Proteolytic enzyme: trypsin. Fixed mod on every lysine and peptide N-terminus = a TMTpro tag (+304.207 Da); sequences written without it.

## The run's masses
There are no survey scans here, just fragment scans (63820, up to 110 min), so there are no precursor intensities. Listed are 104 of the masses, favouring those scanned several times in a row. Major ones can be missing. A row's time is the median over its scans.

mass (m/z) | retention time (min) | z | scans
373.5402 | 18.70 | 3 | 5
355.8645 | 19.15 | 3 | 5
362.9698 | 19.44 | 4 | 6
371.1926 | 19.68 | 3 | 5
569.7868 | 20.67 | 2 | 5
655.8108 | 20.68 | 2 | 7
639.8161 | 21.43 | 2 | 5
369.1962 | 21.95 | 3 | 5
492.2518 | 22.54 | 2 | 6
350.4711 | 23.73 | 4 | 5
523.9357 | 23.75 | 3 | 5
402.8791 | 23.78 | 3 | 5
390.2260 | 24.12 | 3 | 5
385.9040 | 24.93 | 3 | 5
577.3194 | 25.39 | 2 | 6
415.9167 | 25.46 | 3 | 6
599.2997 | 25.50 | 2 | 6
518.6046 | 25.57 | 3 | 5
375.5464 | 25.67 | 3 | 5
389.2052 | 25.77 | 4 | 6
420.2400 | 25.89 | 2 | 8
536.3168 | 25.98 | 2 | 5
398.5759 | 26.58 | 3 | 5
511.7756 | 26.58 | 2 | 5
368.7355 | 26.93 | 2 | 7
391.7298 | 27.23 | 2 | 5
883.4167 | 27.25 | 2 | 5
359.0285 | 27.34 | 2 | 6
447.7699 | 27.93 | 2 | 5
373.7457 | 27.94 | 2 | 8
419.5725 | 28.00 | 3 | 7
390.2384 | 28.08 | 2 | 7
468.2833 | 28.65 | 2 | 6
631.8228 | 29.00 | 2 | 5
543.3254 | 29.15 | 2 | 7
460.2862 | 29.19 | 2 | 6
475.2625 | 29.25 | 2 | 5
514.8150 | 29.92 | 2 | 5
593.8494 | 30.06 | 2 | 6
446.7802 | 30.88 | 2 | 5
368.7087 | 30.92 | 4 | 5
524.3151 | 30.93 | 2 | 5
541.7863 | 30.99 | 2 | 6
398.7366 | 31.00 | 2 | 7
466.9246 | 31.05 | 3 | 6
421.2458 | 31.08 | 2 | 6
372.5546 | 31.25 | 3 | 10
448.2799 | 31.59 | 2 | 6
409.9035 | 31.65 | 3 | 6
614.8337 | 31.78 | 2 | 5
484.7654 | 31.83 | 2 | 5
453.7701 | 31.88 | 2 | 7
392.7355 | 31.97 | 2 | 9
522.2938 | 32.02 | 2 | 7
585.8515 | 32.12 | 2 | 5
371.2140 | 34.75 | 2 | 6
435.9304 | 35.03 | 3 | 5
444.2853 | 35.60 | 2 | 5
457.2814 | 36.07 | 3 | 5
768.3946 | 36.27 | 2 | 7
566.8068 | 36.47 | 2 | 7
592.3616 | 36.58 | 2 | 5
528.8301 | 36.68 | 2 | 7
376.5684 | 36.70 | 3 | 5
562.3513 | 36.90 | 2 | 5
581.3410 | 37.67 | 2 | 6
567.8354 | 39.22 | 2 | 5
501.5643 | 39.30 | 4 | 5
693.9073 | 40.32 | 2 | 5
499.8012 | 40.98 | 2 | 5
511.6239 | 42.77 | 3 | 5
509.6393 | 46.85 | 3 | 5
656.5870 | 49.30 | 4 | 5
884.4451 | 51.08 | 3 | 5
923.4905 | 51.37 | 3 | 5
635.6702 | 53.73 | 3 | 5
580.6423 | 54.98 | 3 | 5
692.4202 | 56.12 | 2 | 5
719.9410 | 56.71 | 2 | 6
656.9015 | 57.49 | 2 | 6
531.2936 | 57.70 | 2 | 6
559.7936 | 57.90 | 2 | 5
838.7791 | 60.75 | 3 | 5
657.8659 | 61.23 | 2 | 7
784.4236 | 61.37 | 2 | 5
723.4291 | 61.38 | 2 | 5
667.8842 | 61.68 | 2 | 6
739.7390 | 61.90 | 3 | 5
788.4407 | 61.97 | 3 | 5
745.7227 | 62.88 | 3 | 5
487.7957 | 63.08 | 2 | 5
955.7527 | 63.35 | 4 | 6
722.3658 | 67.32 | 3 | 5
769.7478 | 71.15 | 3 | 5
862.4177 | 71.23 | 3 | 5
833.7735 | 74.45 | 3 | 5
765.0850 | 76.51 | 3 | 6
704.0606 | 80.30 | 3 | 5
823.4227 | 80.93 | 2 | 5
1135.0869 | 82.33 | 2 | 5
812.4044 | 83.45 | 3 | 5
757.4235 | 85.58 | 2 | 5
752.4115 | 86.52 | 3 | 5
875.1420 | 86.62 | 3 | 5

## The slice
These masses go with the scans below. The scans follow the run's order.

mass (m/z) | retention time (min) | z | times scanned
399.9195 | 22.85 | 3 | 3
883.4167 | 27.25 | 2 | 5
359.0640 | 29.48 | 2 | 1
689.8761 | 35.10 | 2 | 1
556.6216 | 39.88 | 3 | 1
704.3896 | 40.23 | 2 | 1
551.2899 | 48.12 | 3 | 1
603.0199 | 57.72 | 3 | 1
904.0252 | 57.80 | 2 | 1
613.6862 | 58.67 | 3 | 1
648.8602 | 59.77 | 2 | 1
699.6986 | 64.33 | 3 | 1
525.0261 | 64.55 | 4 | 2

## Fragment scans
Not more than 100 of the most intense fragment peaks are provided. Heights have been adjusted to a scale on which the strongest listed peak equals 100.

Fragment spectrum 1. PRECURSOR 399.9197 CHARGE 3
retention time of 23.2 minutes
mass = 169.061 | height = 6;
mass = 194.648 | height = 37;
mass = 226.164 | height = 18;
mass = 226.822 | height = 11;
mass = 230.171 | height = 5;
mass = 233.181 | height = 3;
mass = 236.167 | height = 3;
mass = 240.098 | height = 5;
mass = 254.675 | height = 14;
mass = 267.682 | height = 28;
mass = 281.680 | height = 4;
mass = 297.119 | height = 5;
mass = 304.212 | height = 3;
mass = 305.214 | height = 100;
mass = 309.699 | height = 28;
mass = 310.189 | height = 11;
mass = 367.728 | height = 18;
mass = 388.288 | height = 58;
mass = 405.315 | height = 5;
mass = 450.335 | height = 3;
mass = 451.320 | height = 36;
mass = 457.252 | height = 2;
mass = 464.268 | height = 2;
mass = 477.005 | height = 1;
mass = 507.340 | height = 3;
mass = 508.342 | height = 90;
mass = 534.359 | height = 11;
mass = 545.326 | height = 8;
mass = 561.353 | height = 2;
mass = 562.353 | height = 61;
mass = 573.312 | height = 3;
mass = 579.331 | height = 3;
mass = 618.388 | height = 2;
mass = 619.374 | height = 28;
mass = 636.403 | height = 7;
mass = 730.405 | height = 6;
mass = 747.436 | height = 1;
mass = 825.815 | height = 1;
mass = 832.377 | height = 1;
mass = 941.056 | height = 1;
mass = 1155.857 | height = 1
Top candidate: AAATAGK
ID confidence: 0.70
Annotation: 226.164 -> y1++ | 254.675 -> y2++ | 281.680 -> y3-NH3++ | 305.214 -> whole tag | 451.320 -> y1 | 508.342 -> y2 | 562.353 -> y3-NH3 | 619.374 -> b4 | 747.436 -> b6

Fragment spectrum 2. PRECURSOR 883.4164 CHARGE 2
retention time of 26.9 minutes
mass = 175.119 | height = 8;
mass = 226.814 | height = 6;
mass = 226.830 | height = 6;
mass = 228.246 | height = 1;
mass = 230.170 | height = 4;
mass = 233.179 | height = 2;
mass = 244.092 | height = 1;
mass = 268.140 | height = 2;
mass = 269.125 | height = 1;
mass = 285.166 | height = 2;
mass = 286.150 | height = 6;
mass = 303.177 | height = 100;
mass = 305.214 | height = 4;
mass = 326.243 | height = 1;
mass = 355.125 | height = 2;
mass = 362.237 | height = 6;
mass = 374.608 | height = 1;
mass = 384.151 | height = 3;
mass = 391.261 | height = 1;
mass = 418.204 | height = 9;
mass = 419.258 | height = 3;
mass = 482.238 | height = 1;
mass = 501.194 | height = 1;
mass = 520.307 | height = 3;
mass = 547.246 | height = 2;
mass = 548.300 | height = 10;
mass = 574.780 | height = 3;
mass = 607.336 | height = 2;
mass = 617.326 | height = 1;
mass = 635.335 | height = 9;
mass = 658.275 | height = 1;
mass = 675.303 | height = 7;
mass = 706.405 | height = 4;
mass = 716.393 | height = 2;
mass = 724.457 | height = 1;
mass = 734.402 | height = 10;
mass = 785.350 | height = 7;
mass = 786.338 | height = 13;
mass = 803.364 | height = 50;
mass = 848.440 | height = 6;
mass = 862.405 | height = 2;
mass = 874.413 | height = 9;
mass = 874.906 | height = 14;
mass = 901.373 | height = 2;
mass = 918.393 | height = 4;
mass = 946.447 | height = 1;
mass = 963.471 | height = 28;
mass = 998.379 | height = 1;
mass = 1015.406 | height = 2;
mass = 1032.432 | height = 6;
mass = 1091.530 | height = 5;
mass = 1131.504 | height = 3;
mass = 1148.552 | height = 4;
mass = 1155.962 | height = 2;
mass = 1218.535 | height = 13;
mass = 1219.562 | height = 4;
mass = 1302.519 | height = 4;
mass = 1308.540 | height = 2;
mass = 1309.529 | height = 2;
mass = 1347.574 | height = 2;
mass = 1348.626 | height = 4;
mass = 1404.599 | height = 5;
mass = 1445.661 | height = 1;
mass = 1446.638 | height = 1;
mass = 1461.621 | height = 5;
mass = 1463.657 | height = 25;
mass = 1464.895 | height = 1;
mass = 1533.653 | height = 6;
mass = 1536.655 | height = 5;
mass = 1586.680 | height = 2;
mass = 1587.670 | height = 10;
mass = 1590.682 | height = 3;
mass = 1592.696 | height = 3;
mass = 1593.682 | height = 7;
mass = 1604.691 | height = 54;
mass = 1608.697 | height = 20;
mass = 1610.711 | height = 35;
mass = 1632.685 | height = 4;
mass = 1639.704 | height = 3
Top candidate: GGESVNDQGAEDQR
ID confidence: 0.99
Annotation: 175.119 -> y1 | 244.092 -> internal DQ | 285.166 -> y2-H2O | 286.150 -> y2-NH3 | 303.177 -> y2 | 305.214 -> whole tag | 362.237 -> b1 | 391.261 -> a2 | 418.204 -> y3 | 419.258 -> b2 | 520.307 -> a3 | 547.246 -> y4 | 548.300 -> b3 | 607.336 -> a4 | 617.326 -> b4-H2O | 635.335 -> b4 | 658.275 -> y6-NH3 | 675.303 -> y6 | 706.405 -> a5 | 716.393 -> b5-H2O | 734.402 -> b5 | 785.350 -> y7-H2O | 786.338 -> y7-NH3 | 803.364 -> y7 | 848.440 -> b6 | 874.413 -> precursor-H2O++ | 874.906 -> precursor-NH3++ | 901.373 -> y8-NH3 | 918.393 -> y8 | 946.447 -> b7-NH3 | 963.471 -> b7 | 1015.406 -> y9-NH3 | 1032.432 -> y9 | 1091.530 -> b8 | 1131.504 -> y10 | 1148.552 -> b9 | 1218.535 -> y11 | 1347.574 -> y12 | 1348.626 -> b11 | 1404.599 -> y13 | 1446.638 -> b12-NH3 | 1463.657 -> b12

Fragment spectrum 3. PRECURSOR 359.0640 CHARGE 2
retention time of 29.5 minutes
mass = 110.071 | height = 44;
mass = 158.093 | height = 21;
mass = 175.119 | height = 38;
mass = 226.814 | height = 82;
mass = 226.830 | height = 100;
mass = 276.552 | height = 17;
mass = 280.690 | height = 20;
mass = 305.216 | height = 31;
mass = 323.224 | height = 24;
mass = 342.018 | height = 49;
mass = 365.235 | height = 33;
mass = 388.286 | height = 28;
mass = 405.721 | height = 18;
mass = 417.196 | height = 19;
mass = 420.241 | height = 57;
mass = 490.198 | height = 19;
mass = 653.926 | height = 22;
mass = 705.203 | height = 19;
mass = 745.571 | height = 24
Top candidate: no reliable match

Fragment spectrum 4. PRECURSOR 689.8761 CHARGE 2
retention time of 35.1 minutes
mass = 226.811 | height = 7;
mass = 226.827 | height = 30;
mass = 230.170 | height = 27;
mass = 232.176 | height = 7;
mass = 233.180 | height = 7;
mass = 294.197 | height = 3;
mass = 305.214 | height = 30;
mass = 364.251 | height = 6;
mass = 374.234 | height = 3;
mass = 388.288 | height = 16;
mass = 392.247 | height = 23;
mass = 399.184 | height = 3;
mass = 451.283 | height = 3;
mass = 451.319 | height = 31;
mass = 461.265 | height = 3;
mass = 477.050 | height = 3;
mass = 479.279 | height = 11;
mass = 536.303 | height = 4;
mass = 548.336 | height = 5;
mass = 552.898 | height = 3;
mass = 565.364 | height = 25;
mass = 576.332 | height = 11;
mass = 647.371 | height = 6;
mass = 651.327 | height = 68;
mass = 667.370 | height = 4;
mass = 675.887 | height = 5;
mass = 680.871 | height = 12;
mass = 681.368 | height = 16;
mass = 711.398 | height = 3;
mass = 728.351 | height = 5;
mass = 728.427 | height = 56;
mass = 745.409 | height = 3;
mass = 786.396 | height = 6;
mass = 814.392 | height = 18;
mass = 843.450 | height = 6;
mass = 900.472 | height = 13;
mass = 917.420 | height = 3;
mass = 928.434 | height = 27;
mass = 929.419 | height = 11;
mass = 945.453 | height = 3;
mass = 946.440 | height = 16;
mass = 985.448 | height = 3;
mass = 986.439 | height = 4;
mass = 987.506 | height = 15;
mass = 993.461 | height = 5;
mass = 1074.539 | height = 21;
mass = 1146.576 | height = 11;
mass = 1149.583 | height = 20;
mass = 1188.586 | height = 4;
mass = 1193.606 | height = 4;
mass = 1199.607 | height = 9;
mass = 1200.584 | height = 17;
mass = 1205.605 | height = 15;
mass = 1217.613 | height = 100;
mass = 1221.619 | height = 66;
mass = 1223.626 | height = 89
Top candidate: SSGDYNK
ID confidence: 0.99
Annotation: 305.214 -> whole tag | 364.251 -> a1 | 392.247 -> b1 | 451.283 -> a2 | 451.319 -> y1 | 461.265 -> b2-H2O | 479.279 -> b2 | 536.303 -> b3 | 548.336 -> y2-NH3 | 565.364 -> y2 | 651.327 -> b4 | 680.871 -> precursor-H2O++ | 681.368 -> precursor-NH3++ | 711.398 -> y3-NH3 | 728.427 -> y3 | 786.396 -> a5 | 814.392 -> b5 | 843.450 -> y4 | 900.472 -> y5 | 928.434 -> b6 | 987.506 -> y6

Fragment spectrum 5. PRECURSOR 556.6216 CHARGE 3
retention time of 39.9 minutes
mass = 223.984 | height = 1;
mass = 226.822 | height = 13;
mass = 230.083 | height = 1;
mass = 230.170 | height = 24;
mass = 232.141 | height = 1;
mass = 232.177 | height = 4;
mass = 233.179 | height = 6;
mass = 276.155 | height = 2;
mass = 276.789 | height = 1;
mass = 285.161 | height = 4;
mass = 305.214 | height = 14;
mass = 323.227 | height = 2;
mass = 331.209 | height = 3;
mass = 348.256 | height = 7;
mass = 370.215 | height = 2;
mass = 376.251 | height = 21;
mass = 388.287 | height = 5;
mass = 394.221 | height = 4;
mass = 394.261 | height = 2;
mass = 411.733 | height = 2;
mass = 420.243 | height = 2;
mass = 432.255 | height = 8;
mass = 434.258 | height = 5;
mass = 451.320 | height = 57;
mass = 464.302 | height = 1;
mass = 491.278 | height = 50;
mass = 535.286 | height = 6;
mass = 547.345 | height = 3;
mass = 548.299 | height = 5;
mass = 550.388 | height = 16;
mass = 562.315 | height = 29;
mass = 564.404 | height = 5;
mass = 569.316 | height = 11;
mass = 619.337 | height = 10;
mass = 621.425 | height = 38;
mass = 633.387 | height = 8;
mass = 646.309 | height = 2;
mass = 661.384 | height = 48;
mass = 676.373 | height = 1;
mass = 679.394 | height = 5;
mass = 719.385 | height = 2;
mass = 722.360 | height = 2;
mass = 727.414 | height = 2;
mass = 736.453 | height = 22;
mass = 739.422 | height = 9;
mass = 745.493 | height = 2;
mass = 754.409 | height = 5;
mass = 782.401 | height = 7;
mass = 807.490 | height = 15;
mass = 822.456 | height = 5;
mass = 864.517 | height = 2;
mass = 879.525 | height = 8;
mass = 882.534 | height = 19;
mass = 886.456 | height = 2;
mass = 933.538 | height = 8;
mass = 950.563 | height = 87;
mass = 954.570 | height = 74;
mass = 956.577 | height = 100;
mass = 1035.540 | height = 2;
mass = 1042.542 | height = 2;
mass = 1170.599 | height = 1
Top candidate: EQGYM(ox)GLHTVGR
ID confidence: 0.90
Annotation: 232.141 -> y2 | 276.155 -> y5-H2O++ | 285.161 -> y5++ | 305.214 -> whole tag | 331.209 -> y3 | 370.215 -> y7++ | 432.255 -> y4 | 434.258 -> b1 | 535.286 -> precursor-CH4SO+++ | 562.315 -> b2 | 569.316 -> y5 | 619.337 -> b3 | 739.422 -> y7 | 754.409 -> a4 | 782.401 -> b4 | 822.456 -> y8-CH4SO | 886.456 -> y8 | 1035.540 -> b7-CH4SO | 1042.542 -> y10-CH4SO | 1170.599 -> y11-CH4SO

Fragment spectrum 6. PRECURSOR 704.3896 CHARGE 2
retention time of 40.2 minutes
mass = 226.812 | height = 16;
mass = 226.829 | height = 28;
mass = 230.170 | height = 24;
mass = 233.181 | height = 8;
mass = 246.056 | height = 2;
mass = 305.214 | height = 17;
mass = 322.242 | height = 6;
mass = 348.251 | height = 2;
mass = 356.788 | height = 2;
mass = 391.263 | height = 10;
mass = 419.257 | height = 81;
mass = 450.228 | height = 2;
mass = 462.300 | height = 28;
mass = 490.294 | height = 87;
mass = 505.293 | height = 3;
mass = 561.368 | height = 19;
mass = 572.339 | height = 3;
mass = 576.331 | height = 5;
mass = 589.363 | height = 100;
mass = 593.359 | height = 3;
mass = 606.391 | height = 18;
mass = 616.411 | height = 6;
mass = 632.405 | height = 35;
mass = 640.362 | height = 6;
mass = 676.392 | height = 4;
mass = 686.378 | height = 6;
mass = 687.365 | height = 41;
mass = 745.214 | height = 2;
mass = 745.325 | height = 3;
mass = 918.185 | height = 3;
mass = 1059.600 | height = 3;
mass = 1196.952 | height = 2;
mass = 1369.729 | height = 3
Top candidate: no confident match

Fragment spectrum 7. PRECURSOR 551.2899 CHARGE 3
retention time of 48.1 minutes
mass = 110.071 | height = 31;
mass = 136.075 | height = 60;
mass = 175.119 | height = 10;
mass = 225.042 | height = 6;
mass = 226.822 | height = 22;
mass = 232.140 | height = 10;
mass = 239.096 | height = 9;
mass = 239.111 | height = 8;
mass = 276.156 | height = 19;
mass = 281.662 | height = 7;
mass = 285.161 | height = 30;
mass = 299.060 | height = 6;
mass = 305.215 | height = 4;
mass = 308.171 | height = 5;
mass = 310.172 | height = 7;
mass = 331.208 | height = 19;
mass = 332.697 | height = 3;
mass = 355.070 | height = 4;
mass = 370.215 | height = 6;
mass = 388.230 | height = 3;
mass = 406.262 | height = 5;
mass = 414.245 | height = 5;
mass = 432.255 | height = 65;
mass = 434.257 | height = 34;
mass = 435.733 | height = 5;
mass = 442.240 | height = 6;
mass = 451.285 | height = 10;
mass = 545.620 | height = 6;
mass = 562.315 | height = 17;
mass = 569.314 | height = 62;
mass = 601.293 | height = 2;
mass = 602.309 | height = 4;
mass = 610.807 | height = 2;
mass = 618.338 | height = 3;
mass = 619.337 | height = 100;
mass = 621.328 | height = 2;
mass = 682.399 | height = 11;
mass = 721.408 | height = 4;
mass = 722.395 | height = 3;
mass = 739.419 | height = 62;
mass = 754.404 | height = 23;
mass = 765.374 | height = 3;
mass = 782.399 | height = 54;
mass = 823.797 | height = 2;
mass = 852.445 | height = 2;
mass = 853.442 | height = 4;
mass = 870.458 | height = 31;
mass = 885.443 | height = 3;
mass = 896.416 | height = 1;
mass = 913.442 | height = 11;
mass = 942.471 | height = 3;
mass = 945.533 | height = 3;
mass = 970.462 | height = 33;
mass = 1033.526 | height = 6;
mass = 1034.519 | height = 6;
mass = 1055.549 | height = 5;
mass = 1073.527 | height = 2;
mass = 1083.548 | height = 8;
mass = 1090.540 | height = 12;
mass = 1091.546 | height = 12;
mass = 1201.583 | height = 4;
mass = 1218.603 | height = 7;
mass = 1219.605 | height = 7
Compared with scan 5, the neutral mass is about 16.00 Da lighter. Shared peaks include scan 5's b4, y2, y3, y4, y5, y5++, y7 and y7++. Shifted by that mass: scan 5's y8 to 870.458.
Top candidate: EQGYMGLHTVGR
ID confidence: 0.99
Annotation: 110.071 -> imm H | 136.075 -> imm Y | 175.119 -> y1 | 232.140 -> y2 | 276.156 -> y5-H2O++ | 285.161 -> y5++ | 305.215 -> whole tag | 308.171 -> internal GLH | 331.208 -> y3 | 332.697 -> y6-H2O++ | 370.215 -> y7++ | 406.262 -> a1 | 414.245 -> y4-H2O | 432.255 -> y4 | 434.257 -> b1 | 435.733 -> y8++ | 562.315 -> b2 | 569.314 -> y5 | 601.293 -> y11-NH3++ | 602.309 -> b3-NH3 | 610.807 -> b8++ | 619.337 -> b3 | 682.399 -> y6 | 721.408 -> y7-H2O | 722.395 -> y7-NH3 | 739.419 -> y7 | 754.404 -> a4 | 765.374 -> b4-NH3 | 782.399 -> b4 | 852.445 -> y8-H2O | 870.458 -> y8 | 885.443 -> a5 | 896.416 -> b5-NH3 | 913.442 -> b5 | 942.471 -> a6 | 970.462 -> b6 | 1033.526 -> y9 | 1055.549 -> a7 | 1073.527 -> y10-NH3 | 1083.548 -> b7 | 1090.540 -> y10 | 1091.546 -> y10 iso1 | 1201.583 -> y11-NH3 | 1218.603 -> y11 | 1219.605 -> y11 iso1

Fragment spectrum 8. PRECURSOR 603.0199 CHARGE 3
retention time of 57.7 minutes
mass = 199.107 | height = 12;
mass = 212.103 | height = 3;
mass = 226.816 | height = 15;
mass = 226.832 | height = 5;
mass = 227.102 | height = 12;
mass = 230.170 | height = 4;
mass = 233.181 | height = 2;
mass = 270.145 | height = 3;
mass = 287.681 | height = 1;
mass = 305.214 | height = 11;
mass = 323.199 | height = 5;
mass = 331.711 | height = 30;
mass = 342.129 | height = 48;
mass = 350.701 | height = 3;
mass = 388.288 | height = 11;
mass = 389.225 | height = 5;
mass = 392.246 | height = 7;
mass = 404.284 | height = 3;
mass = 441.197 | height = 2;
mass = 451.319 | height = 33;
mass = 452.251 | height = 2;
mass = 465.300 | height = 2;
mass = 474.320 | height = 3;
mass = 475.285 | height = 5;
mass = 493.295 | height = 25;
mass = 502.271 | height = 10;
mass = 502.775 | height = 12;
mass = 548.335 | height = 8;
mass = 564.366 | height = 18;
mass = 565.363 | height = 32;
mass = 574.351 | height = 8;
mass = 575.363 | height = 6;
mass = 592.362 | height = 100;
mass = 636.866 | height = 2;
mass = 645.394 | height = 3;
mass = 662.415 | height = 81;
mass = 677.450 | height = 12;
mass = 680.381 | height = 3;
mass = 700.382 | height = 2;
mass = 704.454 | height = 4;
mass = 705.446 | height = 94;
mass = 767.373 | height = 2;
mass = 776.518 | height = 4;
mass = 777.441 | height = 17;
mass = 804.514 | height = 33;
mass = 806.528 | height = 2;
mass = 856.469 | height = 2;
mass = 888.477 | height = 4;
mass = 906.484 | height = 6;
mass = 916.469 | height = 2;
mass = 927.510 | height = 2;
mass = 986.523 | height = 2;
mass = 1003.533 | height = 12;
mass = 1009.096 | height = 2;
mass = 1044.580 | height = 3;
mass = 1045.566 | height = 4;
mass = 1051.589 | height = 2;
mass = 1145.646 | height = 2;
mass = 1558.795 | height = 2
Top candidate: STVIVPEDPNK
ID confidence: 0.99
Annotation: 199.107 -> internal PE-CO | 212.103 -> internal PN | 227.102 -> internal PE | 305.214 -> whole tag | 323.199 -> y3-NH3++ | 331.711 -> y3++ | 342.129 -> internal PED | 389.225 -> y4++ | 392.246 -> b1 | 441.197 -> internal VPED | 451.319 -> y1 | 465.300 -> a2 | 475.285 -> b2-H2O | 493.295 -> b2 | 502.271 -> y6++ | 502.775 -> y6++ iso1 | 548.335 -> y2-NH3 | 564.366 -> a3 | 565.363 -> y2 | 574.351 -> b3-H2O | 592.362 -> b3 | 645.394 -> y3-NH3 | 662.415 -> y3 | 677.450 -> a4 | 705.446 -> b4 | 776.518 -> a5 | 777.441 -> y4 | 804.514 -> b5 | 888.477 -> y5-H2O | 906.484 -> y5 | 1003.533 -> y6 | 1145.646 -> b8

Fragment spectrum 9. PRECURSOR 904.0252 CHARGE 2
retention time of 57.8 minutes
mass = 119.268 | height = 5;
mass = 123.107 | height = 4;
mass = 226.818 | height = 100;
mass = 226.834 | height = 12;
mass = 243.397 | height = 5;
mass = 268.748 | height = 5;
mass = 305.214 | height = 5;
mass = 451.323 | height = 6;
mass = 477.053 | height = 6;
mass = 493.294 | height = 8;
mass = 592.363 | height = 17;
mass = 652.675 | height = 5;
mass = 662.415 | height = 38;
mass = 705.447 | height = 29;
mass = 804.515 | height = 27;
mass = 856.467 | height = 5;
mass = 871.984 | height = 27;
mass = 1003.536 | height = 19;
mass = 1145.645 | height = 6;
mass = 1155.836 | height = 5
The same neutral mass as scan 8, in a different charge state and at about the same time. The peaks in common include that scan's b2, b3, b4, b5, b8, y1, y3 and y6.
Top candidate: STVIVPEDPNK
ID confidence: 0.99
Annotation: 305.214 -> whole tag | 451.323 -> y1 | 493.294 -> b2 | 592.363 -> b3 | 662.415 -> y3 | 705.447 -> b4 | 804.515 -> b5 | 1003.536 -> y6 | 1145.645 -> b8

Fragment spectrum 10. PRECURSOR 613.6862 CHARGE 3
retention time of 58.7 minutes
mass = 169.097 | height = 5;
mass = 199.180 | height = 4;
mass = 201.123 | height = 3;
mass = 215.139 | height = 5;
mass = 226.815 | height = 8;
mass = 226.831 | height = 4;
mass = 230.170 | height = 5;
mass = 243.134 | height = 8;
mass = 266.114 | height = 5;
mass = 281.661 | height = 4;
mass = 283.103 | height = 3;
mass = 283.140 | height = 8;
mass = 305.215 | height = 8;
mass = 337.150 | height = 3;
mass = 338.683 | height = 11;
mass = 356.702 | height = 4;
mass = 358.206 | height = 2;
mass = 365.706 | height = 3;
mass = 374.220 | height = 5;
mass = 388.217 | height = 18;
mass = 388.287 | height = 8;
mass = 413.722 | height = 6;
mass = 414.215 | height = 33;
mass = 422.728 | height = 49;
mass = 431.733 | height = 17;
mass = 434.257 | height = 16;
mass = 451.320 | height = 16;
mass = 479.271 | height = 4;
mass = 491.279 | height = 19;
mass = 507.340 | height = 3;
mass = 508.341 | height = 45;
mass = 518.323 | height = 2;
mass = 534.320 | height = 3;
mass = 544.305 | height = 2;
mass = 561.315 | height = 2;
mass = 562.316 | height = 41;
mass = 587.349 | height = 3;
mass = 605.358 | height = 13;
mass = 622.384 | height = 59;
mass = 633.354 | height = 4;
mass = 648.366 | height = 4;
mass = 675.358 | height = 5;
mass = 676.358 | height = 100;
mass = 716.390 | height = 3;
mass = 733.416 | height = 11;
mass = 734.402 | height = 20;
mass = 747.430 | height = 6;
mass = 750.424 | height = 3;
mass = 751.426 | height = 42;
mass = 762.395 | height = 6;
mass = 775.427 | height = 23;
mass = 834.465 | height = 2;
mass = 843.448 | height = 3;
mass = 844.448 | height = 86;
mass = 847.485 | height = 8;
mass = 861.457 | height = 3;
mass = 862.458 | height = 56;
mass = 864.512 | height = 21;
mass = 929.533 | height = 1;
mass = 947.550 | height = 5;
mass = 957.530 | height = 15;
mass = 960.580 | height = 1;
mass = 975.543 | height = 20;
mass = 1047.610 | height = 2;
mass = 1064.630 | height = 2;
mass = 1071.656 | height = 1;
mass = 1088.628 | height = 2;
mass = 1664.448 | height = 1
Top candidate: EGANVSIIENGK
ID confidence: 0.99
Annotation: 201.123 -> internal SI | 215.139 -> internal IE-CO | 243.134 -> internal IE | 305.215 -> whole tag | 434.257 -> b1 | 451.320 -> y1 | 491.279 -> b2 | 508.341 -> y2 | 534.320 -> a3 | 544.305 -> b3-H2O | 562.316 -> b3 | 605.358 -> y3-NH3 | 622.384 -> y3 | 648.366 -> a4 | 676.358 -> b4 | 733.416 -> y4-H2O | 734.402 -> y4-NH3 | 747.430 -> a5 | 751.426 -> y4 | 775.427 -> b5 | 834.465 -> a6 | 844.448 -> b6-H2O | 847.485 -> y5-NH3 | 862.458 -> b6 | 864.512 -> y5 | 947.550 -> a7 | 957.530 -> b7-H2O | 975.543 -> b7 | 1047.610 -> y7-NH3 | 1064.630 -> y7 | 1088.628 -> b8

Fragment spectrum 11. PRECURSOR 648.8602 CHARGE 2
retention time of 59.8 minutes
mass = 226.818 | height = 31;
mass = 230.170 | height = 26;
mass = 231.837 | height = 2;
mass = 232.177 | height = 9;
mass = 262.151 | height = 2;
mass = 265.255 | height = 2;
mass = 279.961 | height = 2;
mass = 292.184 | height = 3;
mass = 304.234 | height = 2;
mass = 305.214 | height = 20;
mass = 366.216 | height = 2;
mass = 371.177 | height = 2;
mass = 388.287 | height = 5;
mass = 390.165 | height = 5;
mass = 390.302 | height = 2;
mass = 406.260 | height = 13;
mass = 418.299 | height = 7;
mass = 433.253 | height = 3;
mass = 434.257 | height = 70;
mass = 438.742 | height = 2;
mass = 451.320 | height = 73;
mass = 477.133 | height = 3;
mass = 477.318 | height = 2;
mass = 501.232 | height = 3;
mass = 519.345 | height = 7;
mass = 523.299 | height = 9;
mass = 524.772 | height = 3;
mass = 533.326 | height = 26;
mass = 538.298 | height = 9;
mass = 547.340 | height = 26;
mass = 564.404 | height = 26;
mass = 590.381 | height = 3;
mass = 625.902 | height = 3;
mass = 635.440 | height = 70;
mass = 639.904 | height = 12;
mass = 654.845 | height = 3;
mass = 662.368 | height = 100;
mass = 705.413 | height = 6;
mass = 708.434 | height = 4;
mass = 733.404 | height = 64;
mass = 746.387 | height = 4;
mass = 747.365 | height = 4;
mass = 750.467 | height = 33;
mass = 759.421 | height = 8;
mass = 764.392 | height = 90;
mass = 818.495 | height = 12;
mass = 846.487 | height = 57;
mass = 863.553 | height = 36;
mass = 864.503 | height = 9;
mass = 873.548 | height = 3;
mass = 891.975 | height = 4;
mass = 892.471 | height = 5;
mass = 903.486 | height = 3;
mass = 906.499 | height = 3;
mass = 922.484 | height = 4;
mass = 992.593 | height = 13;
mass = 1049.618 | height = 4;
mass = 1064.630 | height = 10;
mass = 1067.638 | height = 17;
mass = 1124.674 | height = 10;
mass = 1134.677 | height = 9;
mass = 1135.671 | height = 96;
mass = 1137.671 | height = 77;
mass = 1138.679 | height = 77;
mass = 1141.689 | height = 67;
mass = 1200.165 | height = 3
Top candidate: IDPEYLSR
ID confidence: 0.65
Annotation: 262.151 -> y2 | 305.214 -> whole tag | 390.302 -> a1 | 418.299 -> b1 | 533.326 -> b2 | 538.298 -> y4 | 746.387 -> y6-H2O | 747.365 -> y6-NH3 | 759.421 -> b4 | 764.392 -> y6 | 922.484 -> b5

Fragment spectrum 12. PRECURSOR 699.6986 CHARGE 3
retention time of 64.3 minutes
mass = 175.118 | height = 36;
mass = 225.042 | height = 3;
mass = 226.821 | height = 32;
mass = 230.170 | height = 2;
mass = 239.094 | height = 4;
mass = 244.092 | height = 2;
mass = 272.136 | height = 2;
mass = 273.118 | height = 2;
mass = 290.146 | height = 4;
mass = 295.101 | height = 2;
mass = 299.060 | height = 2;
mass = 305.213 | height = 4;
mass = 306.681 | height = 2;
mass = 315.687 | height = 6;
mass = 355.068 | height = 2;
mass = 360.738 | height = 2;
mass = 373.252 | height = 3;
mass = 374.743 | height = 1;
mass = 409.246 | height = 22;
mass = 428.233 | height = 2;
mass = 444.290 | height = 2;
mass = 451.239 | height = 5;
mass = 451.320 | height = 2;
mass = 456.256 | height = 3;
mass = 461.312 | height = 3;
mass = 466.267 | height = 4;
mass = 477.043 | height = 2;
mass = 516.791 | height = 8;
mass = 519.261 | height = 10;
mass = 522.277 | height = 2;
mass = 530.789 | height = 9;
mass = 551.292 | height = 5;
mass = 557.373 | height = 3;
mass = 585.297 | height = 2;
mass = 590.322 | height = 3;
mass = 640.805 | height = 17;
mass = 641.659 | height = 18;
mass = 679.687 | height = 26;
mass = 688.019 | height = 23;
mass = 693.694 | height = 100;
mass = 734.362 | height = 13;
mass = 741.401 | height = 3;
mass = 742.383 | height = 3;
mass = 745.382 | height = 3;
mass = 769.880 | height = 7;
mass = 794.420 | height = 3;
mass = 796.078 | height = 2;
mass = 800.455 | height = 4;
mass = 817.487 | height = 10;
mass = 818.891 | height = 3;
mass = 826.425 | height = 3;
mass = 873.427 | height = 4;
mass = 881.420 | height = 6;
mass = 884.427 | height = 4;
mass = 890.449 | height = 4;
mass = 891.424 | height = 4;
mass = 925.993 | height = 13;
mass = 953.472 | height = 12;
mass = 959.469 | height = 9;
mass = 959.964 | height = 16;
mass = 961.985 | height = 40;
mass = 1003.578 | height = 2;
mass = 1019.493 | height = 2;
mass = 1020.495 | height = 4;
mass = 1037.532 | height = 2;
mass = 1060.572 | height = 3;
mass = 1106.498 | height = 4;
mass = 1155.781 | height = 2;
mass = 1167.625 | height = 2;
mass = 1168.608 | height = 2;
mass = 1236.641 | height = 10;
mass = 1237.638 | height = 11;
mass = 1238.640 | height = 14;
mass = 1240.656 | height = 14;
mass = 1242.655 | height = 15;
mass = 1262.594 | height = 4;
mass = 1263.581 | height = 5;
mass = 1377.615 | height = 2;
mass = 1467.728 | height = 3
Top candidate: RLQDNEFMEALRDR
ID confidence: 0.99
Annotation: 175.118 -> y1 | 244.092 -> internal QD | 272.136 -> y2-H2O | 273.118 -> y2-NH3 | 290.146 -> y2 | 305.213 -> whole tag | 306.681 -> y5-H2O++ | 315.687 -> y5++ | 409.246 -> b4++ | 428.233 -> y3-H2O | 456.256 -> internal ALRD | 461.312 -> b1 | 466.267 -> b5++ | 519.261 -> y8++ | 522.277 -> b6-NH3++ | 530.789 -> b6++ | 557.373 -> b2-NH3 | 640.805 -> y10++ | 693.694 -> precursor-H2O+++ | 734.362 -> b9++ | 741.401 -> y6-H2O | 742.383 -> y6-NH3 | 769.880 -> b10++ | 800.455 -> b4-NH3 | 817.487 -> b4 | 818.891 -> y13++ | 826.425 -> b11++ | 873.427 -> y7-NH3 | 890.449 -> y7 | 953.472 -> b13-NH3++ | 961.985 -> b13++ | 1020.495 -> y8-NH3 | 1060.572 -> b6 | 1262.594 -> y10-H2O | 1263.581 -> y10-NH3 | 1377.615 -> y11-H2O | 1467.728 -> b9

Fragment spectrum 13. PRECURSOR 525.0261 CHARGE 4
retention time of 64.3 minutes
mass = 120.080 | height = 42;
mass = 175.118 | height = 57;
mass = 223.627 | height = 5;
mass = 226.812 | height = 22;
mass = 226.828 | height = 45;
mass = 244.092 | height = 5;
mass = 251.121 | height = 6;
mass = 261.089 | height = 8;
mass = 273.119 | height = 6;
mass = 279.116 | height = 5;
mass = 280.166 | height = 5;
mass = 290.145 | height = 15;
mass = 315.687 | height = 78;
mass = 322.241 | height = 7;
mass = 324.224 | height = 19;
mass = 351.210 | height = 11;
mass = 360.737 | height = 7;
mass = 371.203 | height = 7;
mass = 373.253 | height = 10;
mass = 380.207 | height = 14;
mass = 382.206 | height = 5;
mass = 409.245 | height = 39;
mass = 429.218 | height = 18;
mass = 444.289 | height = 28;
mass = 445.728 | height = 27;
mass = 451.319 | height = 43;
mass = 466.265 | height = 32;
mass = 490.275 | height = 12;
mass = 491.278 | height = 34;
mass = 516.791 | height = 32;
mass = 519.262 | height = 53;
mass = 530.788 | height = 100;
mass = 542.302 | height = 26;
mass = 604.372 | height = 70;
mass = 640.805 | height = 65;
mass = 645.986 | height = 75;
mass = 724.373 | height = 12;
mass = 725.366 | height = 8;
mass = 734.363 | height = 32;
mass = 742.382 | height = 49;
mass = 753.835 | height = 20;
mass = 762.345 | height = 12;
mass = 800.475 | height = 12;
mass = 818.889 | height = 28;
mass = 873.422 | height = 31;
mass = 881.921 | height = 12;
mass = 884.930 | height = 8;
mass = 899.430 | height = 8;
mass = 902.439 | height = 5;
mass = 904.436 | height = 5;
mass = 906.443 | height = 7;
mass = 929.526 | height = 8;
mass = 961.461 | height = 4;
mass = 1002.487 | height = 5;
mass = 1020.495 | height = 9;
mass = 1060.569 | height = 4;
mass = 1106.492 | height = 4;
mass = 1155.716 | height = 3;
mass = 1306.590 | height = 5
The same neutral mass as scan 12, at another charge and at about the same time. Shared peaks include that scan's b6++, b9++, y1, y2, y5++, y8++, y10++ and y13++.
Top candidate: RLQDNEFMEALRDR
ID confidence: 0.99
Annotation: 120.080 -> imm F | 175.118 -> y1 | 223.627 -> y3++ | 244.092 -> internal QD | 251.121 -> internal FM-CO | 261.089 -> internal ME | 273.119 -> y2-NH3 | 279.116 -> internal FM | 280.166 -> y4++ | 290.145 -> y2 | 315.687 -> y5++ | 371.203 -> y6-H2O++ | 380.207 -> y6++ | 409.245 -> b4++ | 429.218 -> y3-NH3 | 445.728 -> y7++ | 466.265 -> b5++ | 519.262 -> y8++ | 530.788 -> b6++ | 542.302 -> y4-NH3 | 640.805 -> y10++ | 734.363 -> b9++ | 742.382 -> y6-NH3 | 753.835 -> y12-NH3++ | 762.345 -> y12++ | 818.889 -> y13++ | 873.422 -> y7-NH3 | 1020.495 -> y8-NH3 | 1060.569 -> b6

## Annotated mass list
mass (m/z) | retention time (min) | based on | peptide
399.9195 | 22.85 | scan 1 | AAATAGK (uncertain)
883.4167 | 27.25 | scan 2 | GGESVNDQGAEDQR
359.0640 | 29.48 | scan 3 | unlabelled
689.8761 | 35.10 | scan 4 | SSGDYNK
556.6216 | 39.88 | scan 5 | EQGYM(ox)GLHTVGR
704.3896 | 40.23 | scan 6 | unlabelled
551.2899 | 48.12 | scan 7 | EQGYMGLHTVGR
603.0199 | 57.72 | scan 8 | STVIVPEDPNK
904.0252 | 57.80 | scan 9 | STVIVPEDPNK
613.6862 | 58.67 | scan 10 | EGANVSIIENGK
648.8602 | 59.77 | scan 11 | IDPEYLSR (uncertain)
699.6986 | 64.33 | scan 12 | RLQDNEFMEALRDR
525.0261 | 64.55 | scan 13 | RLQDNEFMEALRDR